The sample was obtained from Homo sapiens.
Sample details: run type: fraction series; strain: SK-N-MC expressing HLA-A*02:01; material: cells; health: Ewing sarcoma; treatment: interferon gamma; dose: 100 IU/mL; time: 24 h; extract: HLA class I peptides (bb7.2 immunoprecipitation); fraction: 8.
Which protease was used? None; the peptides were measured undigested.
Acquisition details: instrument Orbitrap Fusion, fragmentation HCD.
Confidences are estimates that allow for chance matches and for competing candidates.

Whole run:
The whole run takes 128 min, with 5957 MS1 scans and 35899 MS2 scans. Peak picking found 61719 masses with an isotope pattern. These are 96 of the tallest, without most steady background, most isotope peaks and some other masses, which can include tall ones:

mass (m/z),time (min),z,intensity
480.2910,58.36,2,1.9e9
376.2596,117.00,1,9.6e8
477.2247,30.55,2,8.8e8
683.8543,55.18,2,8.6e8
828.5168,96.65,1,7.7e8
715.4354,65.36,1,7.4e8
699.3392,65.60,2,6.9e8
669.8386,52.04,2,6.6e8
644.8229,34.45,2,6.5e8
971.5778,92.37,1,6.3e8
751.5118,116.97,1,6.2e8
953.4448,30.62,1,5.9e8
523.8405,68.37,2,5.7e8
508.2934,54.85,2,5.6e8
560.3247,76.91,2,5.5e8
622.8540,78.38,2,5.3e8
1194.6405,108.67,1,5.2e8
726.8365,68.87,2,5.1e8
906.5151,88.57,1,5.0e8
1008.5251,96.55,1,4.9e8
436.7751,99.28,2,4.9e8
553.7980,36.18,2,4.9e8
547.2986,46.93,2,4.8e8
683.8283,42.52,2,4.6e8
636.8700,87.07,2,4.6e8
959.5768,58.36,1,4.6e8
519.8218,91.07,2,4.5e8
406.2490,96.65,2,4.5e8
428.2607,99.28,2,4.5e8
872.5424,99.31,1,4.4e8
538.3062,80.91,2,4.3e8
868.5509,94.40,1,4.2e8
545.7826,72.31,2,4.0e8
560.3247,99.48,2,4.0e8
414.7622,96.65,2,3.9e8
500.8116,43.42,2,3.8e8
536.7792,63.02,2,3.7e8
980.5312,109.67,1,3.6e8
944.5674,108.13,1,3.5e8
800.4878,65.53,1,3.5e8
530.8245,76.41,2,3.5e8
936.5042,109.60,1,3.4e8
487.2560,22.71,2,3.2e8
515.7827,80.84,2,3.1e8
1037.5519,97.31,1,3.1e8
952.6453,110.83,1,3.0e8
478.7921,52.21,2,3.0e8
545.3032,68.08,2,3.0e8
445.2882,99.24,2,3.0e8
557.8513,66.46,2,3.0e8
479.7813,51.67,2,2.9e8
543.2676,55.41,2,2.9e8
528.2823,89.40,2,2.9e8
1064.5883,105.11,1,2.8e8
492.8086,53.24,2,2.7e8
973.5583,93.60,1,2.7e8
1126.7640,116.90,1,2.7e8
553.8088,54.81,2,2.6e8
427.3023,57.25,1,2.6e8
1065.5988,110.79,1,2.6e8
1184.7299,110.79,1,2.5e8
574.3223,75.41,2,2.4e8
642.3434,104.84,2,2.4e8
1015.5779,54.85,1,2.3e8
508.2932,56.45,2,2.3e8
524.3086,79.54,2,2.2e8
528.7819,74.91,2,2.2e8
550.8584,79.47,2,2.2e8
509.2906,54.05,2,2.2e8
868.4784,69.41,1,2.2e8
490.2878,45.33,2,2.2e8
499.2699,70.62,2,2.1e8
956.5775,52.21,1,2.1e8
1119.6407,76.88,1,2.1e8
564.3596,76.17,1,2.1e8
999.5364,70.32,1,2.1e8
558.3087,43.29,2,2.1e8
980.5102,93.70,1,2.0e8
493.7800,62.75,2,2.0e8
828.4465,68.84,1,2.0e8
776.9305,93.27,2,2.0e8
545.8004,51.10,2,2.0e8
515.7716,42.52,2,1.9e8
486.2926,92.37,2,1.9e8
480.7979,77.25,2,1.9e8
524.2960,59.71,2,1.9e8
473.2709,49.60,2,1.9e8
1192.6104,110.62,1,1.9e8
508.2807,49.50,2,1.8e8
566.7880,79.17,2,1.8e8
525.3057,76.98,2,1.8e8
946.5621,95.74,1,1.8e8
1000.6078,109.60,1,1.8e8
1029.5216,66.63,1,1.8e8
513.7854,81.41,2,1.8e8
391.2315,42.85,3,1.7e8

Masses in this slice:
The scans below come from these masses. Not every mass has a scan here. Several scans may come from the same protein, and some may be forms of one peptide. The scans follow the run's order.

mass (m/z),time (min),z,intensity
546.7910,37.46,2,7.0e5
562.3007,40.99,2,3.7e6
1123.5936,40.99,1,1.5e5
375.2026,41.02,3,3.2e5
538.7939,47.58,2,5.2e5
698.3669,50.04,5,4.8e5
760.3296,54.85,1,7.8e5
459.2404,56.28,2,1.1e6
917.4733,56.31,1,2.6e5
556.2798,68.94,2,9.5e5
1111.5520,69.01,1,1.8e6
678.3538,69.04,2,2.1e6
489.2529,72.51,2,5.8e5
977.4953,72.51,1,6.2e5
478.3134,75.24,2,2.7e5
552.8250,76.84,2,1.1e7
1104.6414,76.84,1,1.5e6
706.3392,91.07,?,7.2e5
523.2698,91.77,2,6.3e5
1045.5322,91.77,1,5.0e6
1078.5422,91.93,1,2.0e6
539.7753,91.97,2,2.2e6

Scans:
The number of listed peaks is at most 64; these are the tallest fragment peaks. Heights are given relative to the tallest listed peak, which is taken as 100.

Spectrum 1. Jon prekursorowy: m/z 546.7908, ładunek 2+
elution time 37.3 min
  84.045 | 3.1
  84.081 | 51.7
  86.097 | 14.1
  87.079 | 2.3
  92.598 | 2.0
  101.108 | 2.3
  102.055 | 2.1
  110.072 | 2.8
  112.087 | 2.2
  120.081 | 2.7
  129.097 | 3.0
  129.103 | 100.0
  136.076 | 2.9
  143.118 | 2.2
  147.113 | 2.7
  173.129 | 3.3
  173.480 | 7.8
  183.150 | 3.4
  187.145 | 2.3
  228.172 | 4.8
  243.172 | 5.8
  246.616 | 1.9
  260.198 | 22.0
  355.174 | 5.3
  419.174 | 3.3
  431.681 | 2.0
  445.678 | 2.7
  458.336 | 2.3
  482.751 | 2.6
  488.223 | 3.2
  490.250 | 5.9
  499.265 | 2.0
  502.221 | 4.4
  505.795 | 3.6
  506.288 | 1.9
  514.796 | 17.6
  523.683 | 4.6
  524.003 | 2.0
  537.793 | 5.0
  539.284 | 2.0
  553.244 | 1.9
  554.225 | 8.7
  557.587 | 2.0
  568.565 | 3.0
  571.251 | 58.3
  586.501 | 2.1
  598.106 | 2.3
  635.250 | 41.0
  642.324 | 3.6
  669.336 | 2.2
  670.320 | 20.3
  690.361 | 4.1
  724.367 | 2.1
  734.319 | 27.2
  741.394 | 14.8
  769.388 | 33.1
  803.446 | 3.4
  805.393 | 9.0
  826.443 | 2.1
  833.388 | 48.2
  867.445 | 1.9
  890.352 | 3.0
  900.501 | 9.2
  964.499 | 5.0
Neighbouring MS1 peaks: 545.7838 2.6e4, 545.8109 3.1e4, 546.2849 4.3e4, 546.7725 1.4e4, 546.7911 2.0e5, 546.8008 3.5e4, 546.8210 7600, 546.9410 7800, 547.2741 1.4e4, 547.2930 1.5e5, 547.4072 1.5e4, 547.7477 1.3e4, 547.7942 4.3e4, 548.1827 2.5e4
Peak identities:
  260.198 y2 +KL
  458.336 y4 +VV
  419.174 b3 +RM(ox)D
  635.250 b5 +TD
  734.319 b6 +V
  833.388 b7 +V
  243.172 y2-NH3
  355.174 b3-CH4SO
  571.251 b5-CH4SO
  670.320 b6-CH4SO
  769.388 b7-CH4SO
  805.393 a7
  514.796 p-CH4SO 2+
  537.793 p-H2O 2+
  84.081 K-NH3 immonium
  86.097 L/I immonium
  101.108 K immonium
  112.087 R-NH3 immonium
Top hit: RM(ox)DTDVVKL, highly likely, 95%

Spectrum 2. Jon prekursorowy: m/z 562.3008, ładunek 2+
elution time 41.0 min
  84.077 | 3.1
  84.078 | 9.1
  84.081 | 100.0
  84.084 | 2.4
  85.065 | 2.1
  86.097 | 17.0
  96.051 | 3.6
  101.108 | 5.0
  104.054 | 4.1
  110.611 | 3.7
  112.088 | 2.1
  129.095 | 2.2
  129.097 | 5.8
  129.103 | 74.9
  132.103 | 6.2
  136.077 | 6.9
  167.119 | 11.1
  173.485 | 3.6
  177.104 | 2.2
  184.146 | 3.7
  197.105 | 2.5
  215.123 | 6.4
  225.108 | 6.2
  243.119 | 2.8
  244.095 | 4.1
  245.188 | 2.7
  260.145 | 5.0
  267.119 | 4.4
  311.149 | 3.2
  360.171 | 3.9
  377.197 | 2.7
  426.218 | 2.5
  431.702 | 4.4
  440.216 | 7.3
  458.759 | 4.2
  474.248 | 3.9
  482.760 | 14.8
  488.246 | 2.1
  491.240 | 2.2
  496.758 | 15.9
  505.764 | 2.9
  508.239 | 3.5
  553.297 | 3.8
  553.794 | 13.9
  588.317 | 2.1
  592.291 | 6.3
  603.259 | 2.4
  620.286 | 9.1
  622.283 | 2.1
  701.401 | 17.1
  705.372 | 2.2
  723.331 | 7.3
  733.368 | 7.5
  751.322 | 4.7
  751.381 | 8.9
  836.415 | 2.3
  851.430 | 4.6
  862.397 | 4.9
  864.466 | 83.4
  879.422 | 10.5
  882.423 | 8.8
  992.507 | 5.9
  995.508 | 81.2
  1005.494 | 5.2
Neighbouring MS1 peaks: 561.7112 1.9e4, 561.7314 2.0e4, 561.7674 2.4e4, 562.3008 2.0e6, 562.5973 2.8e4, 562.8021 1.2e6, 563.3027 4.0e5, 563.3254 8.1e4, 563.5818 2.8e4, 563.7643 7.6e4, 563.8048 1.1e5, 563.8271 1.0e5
Peak identities:
  132.103 y1 +I
  245.188 y2 +L
  701.401 y6
  864.466 y7 +Y
  995.508 y8 +M
  260.145 b2 +KM
  879.422 b7
  440.216 b7 2+
  992.507 b8 +L
  496.758 b8 2+
  243.119 b2-NH3
  862.397 b7-NH3
  431.702 b7-NH3 2+
  488.246 b8-NH3 2+
  101.108 a1
  851.430 a7
  553.297 p-H2O 2+
  553.794 p-NH3 2+
  244.095 internal-NE
  377.197 internal-YGR
  491.240 internal-YGRN
  508.239 internal-MYGR
  84.081 K-NH3 immonium
  86.097 L/I immonium
  104.054 M immonium
  112.088 R-NH3 immonium
  136.077 Y immonium
Top hit: KMYGRNELI, almost certain, 99%

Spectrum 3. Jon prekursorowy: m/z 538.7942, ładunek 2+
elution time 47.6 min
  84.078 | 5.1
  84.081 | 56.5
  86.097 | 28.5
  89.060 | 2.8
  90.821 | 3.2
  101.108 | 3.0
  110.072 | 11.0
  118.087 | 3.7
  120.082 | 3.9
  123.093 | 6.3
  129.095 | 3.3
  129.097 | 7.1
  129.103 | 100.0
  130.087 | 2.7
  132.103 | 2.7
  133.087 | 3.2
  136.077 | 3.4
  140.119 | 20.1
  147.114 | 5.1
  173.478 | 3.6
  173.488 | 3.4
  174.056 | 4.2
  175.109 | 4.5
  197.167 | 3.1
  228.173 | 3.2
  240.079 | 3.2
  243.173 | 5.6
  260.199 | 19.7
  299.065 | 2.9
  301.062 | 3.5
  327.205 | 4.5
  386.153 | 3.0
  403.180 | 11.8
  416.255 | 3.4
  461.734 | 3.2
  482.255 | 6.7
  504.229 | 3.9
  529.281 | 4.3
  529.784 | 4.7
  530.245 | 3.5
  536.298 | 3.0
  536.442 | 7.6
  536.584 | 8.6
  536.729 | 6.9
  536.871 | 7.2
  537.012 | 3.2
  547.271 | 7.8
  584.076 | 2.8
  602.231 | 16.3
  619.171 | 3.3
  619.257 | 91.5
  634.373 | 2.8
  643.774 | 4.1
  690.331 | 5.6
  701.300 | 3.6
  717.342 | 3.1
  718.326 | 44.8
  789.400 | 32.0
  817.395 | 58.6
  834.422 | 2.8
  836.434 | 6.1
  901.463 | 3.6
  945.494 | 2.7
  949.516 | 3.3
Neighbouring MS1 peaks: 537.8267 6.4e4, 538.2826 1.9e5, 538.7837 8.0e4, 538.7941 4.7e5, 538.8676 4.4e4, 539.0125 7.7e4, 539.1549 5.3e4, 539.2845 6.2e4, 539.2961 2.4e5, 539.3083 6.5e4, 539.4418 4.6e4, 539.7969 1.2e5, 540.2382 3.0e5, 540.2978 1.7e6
Relative to scan 1, the neutral mass is about 15.99 Da lighter. Recurring here: that scan's y2. Shifted by that mass: that scan's b3 to 403.180, b5 to 619.257, b6 to 718.326, b7 to 817.395.
Peak identities:
  132.103 y1 +L
  260.199 y2 +K
  403.180 b3 +RMD
  504.229 b4 +T
  619.257 b5 +D
  718.326 b6 +V
  817.395 b7 +V
  945.494 b8 +K
  243.173 y2-NH3
  386.153 b3-NH3
  602.231 b5-NH3
  701.300 b6-NH3
  690.331 a6
  789.400 a7
  228.173 internal-VK
  84.081 K-NH3 immonium
  86.097 L/I immonium
  101.108 K immonium
Top hit: RMDTDVVKL, almost certain, 99%

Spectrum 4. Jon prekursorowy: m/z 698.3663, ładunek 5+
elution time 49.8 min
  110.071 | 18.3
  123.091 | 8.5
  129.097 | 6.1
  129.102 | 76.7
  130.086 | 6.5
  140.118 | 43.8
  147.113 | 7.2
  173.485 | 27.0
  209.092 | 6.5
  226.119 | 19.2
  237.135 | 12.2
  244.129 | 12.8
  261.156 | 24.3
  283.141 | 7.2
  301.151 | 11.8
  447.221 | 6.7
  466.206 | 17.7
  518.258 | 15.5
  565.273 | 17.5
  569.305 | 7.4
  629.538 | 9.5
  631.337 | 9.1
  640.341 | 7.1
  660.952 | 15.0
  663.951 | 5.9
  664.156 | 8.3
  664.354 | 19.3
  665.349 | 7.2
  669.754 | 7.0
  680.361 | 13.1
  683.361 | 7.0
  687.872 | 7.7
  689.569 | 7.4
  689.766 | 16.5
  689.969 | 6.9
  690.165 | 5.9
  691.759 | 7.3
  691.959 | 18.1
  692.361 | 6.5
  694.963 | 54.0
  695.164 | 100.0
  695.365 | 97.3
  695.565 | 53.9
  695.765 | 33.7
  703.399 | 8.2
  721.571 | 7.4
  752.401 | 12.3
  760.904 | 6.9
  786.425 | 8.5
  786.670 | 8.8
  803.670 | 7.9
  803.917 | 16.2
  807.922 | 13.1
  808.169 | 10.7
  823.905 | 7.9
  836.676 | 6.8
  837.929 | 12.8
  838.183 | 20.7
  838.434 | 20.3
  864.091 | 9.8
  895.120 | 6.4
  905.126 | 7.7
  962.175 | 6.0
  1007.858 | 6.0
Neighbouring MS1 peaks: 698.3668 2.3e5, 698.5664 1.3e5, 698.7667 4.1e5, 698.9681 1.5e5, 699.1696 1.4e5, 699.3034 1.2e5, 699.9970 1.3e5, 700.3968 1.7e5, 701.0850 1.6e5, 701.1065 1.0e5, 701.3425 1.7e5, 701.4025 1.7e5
Peak identities: no assignments
Top hit: unknown

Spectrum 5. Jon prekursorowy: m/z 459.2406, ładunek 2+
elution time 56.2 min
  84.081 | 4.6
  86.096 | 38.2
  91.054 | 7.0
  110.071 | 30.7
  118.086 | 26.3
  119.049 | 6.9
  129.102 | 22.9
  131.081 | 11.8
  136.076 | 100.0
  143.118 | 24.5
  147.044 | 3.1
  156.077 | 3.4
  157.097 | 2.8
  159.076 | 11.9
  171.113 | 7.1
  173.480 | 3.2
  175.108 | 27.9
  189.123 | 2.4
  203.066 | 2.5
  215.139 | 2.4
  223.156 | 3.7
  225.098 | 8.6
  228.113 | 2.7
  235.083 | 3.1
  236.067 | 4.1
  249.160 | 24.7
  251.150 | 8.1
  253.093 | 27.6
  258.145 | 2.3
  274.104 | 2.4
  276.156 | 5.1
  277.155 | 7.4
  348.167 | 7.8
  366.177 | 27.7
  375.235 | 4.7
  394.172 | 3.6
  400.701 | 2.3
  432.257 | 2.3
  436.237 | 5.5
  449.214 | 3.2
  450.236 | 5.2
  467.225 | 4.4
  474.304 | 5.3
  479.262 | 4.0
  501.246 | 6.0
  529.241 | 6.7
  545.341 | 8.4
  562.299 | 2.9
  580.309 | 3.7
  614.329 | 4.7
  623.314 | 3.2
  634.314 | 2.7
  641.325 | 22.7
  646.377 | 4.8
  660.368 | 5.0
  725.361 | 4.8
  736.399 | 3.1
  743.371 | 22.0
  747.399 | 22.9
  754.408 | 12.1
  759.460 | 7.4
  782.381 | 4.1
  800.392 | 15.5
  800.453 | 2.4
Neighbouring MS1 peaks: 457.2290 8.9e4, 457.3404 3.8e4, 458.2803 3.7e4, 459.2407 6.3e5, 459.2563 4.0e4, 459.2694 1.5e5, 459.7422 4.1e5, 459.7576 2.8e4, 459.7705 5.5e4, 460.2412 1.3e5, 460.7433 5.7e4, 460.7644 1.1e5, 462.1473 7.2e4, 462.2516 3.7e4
Peak identities:
  118.086 y1 +V
  175.108 y2 +G
  276.156 y3 +T
  641.325 y6 +DHL
  754.408 y7 +L
  277.155 b2 +YL
  529.241 b4 +DH
  743.371 b6 +LT
  800.392 b7 +G
  400.701 b7 2+
  157.097 y2-H2O
  258.145 y3-H2O
  623.314 y6-H2O
  736.399 y7-H2O
  725.361 b6-H2O
  782.381 b7-H2O
  249.160 a2
  501.246 a4
  450.236 p-H2O 2+
  131.081 internal-TG-CO
  159.076 internal-TG
  215.139 internal-LT
  223.156 internal-HL-CO
  225.098 internal-DH-CO
  251.150 internal-HL
  253.093 internal-DH
  366.177 internal-LDH
  467.225 internal-DHLT
  479.262 internal-LDHL
  86.096 L/I immonium
  110.071 H immonium
  136.076 Y immonium
Top hit: YLDHLTGV, almost certain, 99%

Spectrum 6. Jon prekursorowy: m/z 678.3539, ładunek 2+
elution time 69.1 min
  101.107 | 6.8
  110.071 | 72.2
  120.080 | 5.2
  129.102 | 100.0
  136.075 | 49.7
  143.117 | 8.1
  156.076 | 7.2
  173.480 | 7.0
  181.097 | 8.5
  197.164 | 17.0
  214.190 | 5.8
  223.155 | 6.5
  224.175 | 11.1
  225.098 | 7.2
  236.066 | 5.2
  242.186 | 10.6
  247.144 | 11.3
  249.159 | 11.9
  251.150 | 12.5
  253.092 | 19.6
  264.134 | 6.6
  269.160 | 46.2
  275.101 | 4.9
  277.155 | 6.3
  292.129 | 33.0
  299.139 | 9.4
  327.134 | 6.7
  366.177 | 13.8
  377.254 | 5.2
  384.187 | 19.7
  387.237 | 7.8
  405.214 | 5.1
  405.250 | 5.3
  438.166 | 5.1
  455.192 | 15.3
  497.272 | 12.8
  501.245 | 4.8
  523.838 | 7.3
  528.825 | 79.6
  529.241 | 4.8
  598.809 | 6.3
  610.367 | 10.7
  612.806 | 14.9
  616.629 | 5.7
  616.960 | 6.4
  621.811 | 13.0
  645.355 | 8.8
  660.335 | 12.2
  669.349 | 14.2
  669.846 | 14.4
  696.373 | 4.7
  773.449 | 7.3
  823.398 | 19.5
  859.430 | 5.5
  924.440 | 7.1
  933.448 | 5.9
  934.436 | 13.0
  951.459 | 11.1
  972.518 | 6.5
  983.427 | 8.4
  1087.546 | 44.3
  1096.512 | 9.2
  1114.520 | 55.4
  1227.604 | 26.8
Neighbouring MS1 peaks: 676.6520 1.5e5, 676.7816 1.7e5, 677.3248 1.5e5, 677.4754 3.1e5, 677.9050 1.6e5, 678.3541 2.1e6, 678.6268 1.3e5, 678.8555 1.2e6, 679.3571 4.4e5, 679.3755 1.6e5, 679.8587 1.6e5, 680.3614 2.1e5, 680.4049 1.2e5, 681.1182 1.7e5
Peak identities:
  269.160 y2 +HL
  384.187 y3 +D
  497.272 y4 +L
  660.335 y5 +Y
  823.398 y6 +Y
  951.459 y7 +Q
  1114.520 y8 +Y
  1227.604 y9 +L
  242.186 b2 +KL
  405.250 b3 +Y
  696.373 b5 +QY
  859.430 b6 +Y
  972.518 b7 +L
  1087.546 b8 +D
  612.806 b9 2+ +H
  251.150 y2-H2O
  366.177 y3-H2O
  933.448 y7-H2O
  934.436 y7-NH3
  1096.512 y8-H2O
  224.175 b2-H2O
  387.237 b3-H2O
  101.107 a1
  214.190 a2
  377.254 a3
  669.349 p-H2O 2+
  669.846 p-NH3 2+
  225.098 internal-DH-CO
  249.159 internal-LY-CO
  253.092 internal-DH
  264.134 internal-YQ-CO
  277.155 internal-LY
  292.129 internal-YQ
  299.139 internal-YY-CO
  327.134 internal-YY
  405.214 internal-LYQ
  455.192 internal-YQY
  529.241 internal-YLDH
  110.071 H immonium
  136.075 Y immonium
Top hit: KLYQYYLDHL, almost certain, 99%

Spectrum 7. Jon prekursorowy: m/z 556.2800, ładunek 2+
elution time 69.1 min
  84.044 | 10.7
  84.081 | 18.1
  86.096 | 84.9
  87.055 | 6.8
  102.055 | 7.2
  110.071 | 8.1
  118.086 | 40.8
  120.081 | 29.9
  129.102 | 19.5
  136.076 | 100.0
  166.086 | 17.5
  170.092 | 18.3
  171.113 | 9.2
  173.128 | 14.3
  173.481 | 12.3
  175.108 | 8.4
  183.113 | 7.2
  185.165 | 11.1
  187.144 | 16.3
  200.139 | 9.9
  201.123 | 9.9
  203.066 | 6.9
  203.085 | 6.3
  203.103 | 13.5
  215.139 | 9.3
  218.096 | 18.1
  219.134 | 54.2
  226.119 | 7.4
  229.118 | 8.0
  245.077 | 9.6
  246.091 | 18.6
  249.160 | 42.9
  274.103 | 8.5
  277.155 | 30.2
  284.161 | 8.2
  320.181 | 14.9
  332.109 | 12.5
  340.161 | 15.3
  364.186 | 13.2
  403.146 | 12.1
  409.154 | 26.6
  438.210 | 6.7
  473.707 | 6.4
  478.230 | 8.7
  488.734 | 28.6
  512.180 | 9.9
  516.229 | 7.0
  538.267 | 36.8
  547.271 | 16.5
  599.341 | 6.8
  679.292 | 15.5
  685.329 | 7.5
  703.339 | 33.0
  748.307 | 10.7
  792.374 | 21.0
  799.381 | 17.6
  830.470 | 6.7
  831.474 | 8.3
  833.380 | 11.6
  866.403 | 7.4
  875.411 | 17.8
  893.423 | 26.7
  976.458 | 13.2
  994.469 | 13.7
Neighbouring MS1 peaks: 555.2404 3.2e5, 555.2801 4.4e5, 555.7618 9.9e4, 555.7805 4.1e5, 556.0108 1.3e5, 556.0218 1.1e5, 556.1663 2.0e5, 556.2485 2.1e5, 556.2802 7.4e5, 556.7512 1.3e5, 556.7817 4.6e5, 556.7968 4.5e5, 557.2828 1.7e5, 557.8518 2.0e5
Peak identities:
  118.086 y1 +V
  219.134 y2 +T
  320.181 y3 +T
  277.155 b2 +YL
  679.292 b6
  792.374 b7 +I
  893.423 b8 +T
  994.469 b9 +T
  201.123 y2-H2O
  875.411 b8-H2O
  976.458 b9-H2O
  249.160 a2
  547.271 p-H2O 2+
  175.108 internal-TT-CO
  187.144 internal-IT-CO
  203.066 internal-SD
  203.103 internal-TT
  215.139 internal-IT
  245.077 internal-DE
  274.103 internal-ASD
  332.109 internal-SDE
  403.146 internal-ASDE
  84.044 E-H2O immonium
  86.096 L/I immonium
  102.055 E immonium
  136.076 Y immonium
Top hit: YLASDEITTV, almost certain, 99%

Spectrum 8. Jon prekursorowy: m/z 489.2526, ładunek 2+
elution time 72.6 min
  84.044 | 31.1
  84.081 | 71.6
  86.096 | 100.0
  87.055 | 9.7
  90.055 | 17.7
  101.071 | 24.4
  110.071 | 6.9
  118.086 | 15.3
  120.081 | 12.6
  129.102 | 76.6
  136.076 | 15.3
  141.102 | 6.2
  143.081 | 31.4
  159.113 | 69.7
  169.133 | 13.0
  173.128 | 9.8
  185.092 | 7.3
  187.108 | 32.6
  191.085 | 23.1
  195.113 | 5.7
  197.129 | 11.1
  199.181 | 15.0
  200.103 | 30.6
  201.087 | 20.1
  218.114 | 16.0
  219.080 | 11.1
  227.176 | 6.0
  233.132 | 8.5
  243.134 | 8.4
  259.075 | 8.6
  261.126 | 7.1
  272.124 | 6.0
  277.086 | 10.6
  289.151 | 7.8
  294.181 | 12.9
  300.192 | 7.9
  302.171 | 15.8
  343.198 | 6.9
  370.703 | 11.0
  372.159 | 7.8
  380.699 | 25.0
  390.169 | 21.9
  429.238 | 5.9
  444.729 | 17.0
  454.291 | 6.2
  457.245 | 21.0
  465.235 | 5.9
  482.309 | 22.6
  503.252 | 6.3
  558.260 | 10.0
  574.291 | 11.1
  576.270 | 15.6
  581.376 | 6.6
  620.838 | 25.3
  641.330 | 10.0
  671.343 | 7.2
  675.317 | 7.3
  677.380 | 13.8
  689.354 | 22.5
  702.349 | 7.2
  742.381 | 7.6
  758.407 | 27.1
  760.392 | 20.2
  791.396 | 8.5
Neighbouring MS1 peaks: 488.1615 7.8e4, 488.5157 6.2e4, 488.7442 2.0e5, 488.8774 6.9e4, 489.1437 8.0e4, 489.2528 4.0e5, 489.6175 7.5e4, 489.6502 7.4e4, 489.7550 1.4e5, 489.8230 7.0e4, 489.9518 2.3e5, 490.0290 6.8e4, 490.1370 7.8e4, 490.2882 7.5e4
Peak identities:
  90.055 y1 +A
  218.114 y2 +Q
  289.151 y3 +A
  791.396 y7
  187.108 b2 +SV
  300.192 b3 +L
  429.238 b4 +E
  576.270 b5 +M(ox)
  689.354 b6 +I
  760.392 b7 +A
  200.103 y2-H2O
  201.087 y2-NH3
  272.124 y3-NH3
  558.260 b5-H2O
  671.343 b6-H2O
  742.381 b7-H2O
  159.113 a2
  372.159 internal-LEM(ox)-H2O
  390.169 internal-LEM(ox)
  503.252 internal-LEM(ox)I
  84.044 E-H2O immonium
  86.096 L/I immonium
  101.071 Q immonium
Top hit: SVLEM(ox)IAQA, almost certain, 99%

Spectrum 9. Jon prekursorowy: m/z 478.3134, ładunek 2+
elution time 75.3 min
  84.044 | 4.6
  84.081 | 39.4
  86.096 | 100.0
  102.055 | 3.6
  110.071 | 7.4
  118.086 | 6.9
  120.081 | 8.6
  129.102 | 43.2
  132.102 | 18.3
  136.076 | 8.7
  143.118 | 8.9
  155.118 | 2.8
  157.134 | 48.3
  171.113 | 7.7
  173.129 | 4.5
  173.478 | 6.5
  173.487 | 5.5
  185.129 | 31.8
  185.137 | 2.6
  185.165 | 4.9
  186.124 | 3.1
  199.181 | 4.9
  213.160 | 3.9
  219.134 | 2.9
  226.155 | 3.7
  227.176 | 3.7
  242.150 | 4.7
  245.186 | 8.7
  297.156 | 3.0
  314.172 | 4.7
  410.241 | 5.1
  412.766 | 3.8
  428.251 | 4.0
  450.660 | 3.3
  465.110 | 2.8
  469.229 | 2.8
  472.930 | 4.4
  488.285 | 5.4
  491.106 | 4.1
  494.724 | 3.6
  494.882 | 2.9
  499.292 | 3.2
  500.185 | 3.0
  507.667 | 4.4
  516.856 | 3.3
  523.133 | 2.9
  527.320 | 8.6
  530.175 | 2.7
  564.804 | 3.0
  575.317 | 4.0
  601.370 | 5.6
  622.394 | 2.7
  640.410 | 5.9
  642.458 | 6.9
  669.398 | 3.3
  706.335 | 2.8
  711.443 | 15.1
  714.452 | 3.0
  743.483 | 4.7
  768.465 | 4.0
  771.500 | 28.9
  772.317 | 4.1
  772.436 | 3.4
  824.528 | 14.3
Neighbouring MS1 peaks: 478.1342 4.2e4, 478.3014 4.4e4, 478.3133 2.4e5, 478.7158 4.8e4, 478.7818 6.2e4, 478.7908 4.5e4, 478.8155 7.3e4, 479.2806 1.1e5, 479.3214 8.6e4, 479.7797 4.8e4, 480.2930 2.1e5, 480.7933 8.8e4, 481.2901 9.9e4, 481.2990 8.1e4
Peak identities:
  132.102 y1 +L
  245.186 y2 +L
  428.251 b4
  527.320 b5 +V
  640.410 b6 +L
  711.443 b7 +A
  824.528 b8 +L
  412.766 b8 2+
  227.176 y2-H2O
  410.241 b4-H2O
  622.394 b6-H2O
  84.044 E-H2O immonium
  84.081 K-NH3 immonium
  86.096 L/I immonium
  102.055 E immonium
Top hit: KLGEVLALL, highly likely, 95%

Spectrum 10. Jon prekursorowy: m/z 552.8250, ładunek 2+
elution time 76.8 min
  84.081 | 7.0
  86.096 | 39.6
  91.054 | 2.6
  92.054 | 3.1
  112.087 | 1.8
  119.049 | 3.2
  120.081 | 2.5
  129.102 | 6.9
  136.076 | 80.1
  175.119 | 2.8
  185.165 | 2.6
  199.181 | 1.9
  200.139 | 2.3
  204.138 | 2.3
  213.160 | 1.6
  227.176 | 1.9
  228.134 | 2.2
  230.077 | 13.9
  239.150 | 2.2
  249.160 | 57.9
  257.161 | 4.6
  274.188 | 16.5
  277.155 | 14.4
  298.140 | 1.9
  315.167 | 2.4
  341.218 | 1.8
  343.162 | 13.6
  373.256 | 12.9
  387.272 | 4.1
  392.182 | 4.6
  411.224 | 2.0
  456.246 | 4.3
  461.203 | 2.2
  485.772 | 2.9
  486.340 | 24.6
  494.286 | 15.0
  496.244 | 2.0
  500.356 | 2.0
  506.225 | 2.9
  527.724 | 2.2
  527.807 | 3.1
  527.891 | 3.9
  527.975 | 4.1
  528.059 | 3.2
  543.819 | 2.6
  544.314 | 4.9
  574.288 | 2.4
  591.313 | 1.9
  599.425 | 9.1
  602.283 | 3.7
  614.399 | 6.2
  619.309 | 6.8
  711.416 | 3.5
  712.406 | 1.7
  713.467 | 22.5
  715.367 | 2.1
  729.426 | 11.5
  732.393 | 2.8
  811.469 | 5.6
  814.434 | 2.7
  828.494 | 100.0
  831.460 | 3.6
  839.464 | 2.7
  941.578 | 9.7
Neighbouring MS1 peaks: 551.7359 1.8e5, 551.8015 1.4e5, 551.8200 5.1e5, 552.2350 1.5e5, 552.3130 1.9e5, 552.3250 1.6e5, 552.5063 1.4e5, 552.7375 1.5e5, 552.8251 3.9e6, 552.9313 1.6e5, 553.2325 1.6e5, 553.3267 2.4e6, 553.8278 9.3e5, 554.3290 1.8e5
Peak identities:
  274.188 y2 +RV
  373.256 y3 +V
  486.340 y4 +L
  599.425 y5 +L
  713.467 y6 +N
  828.494 y7 +D
  941.578 y8 +I
  277.155 b2 +YI
  392.182 b3 +D
  506.225 b4 +N
  619.309 b5 +L
  732.393 b6 +L
  831.460 b7 +V
  494.286 b8 2+ +R
  257.161 y2-NH3
  811.469 y7-NH3
  602.283 b5-NH3
  715.367 b6-NH3
  814.434 b7-NH3
  485.772 b8-NH3 2+
  249.160 a2
  591.313 a5
  543.819 p-H2O 2+
  544.314 p-NH3 2+
  185.165 internal-LV-CO
  199.181 internal-LL-CO
  200.139 internal-NL-CO
  213.160 internal-LV
  227.176 internal-LL
  228.134 internal-NL
  230.077 internal-DN
  341.218 internal-NLL
  343.162 internal-IDN
  456.246 internal-IDNL
  86.096 L/I immonium
  112.087 R-NH3 immonium
  136.076 Y immonium
Top hit: YIDNLLVRV, almost certain, 99%

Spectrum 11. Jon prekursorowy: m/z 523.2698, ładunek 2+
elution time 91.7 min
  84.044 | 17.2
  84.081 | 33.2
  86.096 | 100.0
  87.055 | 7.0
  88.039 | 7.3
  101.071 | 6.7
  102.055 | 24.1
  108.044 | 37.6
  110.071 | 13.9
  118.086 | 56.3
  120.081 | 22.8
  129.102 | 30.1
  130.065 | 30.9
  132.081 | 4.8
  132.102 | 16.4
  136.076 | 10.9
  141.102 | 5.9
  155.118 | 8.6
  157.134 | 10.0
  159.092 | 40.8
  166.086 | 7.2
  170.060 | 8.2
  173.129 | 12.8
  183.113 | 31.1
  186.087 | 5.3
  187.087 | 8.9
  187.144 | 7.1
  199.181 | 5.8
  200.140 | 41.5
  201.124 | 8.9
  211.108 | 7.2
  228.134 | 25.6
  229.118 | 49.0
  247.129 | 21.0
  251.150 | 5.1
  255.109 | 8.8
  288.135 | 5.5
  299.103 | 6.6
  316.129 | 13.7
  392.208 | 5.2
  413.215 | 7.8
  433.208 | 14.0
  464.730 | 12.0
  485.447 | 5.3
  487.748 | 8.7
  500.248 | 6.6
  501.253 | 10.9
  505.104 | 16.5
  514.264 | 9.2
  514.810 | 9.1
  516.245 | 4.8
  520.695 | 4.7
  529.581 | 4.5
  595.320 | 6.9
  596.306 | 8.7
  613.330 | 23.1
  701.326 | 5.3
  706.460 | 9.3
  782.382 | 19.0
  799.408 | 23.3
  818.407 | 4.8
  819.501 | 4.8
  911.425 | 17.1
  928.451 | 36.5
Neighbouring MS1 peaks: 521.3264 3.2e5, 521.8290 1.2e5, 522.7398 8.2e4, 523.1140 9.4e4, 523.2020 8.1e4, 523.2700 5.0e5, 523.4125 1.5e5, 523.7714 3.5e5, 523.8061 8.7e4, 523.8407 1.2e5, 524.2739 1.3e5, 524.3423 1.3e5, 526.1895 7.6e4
Peak identities:
  118.086 y1 +V
  247.129 y2 +E
  433.208 y3 +W
  818.407 y7
  228.134 b2 +NL
  413.215 b4 +GQ
  500.248 b5 +S
  613.330 b6 +L
  799.408 b7 +W
  928.451 b8 +E
  229.118 y2-H2O
  211.108 b2-NH3
  595.320 b6-H2O
  596.306 b6-NH3
  782.382 b7-NH3
  911.425 b8-NH3
  87.055 a1
  200.140 a2
  514.264 p-H2O 2+
  173.129 internal-SL-CO
  183.113 internal-SL-H2O
  186.087 internal-GQ
  201.124 internal-SL
  288.135 internal-WE-CO
  316.129 internal-WE
  516.245 internal-SLWE
  84.044 E-H2O immonium
  86.096 L/I immonium
  101.071 Q immonium
  102.055 E immonium
  159.092 W immonium
Top hit: NLGQSLWEV, almost certain, 99%

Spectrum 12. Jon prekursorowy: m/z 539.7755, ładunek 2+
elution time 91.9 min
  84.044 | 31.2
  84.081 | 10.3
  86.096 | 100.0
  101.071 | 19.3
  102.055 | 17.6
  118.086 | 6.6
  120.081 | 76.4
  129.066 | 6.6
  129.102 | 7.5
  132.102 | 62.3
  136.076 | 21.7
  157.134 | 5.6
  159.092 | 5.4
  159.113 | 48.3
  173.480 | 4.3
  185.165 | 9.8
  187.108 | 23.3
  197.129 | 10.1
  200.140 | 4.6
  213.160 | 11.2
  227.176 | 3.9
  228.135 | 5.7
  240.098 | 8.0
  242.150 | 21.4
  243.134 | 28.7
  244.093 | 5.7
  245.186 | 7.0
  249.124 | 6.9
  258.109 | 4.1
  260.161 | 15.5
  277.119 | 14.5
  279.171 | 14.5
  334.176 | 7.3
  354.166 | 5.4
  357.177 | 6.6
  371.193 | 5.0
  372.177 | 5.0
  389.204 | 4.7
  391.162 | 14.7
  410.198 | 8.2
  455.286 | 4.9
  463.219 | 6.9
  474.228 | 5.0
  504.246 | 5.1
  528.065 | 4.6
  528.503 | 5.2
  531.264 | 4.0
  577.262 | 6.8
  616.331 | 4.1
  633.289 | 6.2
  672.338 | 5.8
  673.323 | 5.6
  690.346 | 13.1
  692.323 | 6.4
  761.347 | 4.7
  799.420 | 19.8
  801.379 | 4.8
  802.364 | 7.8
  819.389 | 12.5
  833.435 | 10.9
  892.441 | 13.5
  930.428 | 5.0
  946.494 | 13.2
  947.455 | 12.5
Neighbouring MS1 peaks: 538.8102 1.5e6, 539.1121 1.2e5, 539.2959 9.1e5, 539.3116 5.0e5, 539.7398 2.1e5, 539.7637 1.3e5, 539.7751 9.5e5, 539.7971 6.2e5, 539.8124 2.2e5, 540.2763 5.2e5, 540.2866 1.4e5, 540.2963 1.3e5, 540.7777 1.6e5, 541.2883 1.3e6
Peak identities:
  132.102 y1 +L
  260.161 y2 +Q
  389.204 y3 +E
  616.331 y5 +NL
  892.441 y7 +FE
  187.108 b2 +SV
  334.176 b3 +F
  463.219 b4 +E
  577.262 b5 +N
  690.346 b6 +L
  819.389 b7 +E
  947.455 b8 +Q
  242.150 y2-H2O
  243.134 y2-NH3
  371.193 y3-H2O
  372.177 y3-NH3
  672.338 b6-H2O
  673.323 b6-NH3
  801.379 b7-H2O
  802.364 b7-NH3
  930.428 b8-NH3
  159.113 a2
  531.264 p-NH3 2+
  200.140 internal-NL-CO
  228.135 internal-NL
  240.098 internal-EQ-H2O
  244.093 internal-EN
  249.124 internal-FE-CO
  258.109 internal-EQ
  277.119 internal-FE
  357.177 internal-ENL
  391.162 internal-FEN
  504.246 internal-FENL
  84.044 E-H2O immonium
  86.096 L/I immonium
  101.071 Q immonium
  102.055 E immonium
  120.081 F immonium
Top hit: SVFENLEQL, almost certain, 99%

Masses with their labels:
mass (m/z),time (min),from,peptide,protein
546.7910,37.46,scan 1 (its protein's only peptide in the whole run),RM(ox)DTDVVKL,UBE2H (rests on one peptide)
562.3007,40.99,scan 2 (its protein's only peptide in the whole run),KMYGRNELI,TEAD4 (or a close relative) (rests on one peptide)
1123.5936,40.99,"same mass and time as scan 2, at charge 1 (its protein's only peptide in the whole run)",KMYGRNELI,TEAD4 (or a close relative) (rests on one peptide)
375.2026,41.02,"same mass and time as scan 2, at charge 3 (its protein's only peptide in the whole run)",KMYGRNELI,TEAD4 (or a close relative) (rests on one peptide)
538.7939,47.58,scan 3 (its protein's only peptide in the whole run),RMDTDVVKL,UBE2H (rests on one peptide)
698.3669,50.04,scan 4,not assigned,-
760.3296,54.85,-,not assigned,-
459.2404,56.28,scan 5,YLDHLTGV,ATRX
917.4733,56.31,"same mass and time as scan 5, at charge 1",YLDHLTGV,ATRX
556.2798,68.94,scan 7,YLASDEITTV,OPA1
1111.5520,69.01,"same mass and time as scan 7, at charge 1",YLASDEITTV,OPA1
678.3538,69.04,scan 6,KLYQYYLDHL,ATRX
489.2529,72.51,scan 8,SVLEM(ox)IAQA,OPA1
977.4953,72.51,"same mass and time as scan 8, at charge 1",SVLEM(ox)IAQA,OPA1
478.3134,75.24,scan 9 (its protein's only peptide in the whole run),KLGEVLALL,PNMA8B (rests on one peptide)
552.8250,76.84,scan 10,YIDNLLVRV,RAB11FIP1 (or a close relative)
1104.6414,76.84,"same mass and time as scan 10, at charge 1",YIDNLLVRV,RAB11FIP1 (or a close relative)
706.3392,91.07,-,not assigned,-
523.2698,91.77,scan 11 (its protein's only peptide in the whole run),NLGQSLWEV,PANX1 (rests on one peptide)
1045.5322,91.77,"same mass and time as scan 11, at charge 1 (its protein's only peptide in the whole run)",NLGQSLWEV,PANX1 (rests on one peptide)
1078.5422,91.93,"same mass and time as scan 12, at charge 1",SVFENLEQL,ATRX
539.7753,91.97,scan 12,SVFENLEQL,ATRX

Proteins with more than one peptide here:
- Scans 5, 6 and 12: 3 peptides of Transcriptional regulator ATRX (ATRX, P46100). These scans cover residues 282-290 and 1845-1857 of its 2492 residues.
- Scans 7 and 8: 2 peptides of Dynamin-like GTPase OPA1, mitochondrial (OPA1, O60313). These scans cover residues 303-311 and 808-817 of its 960 residues.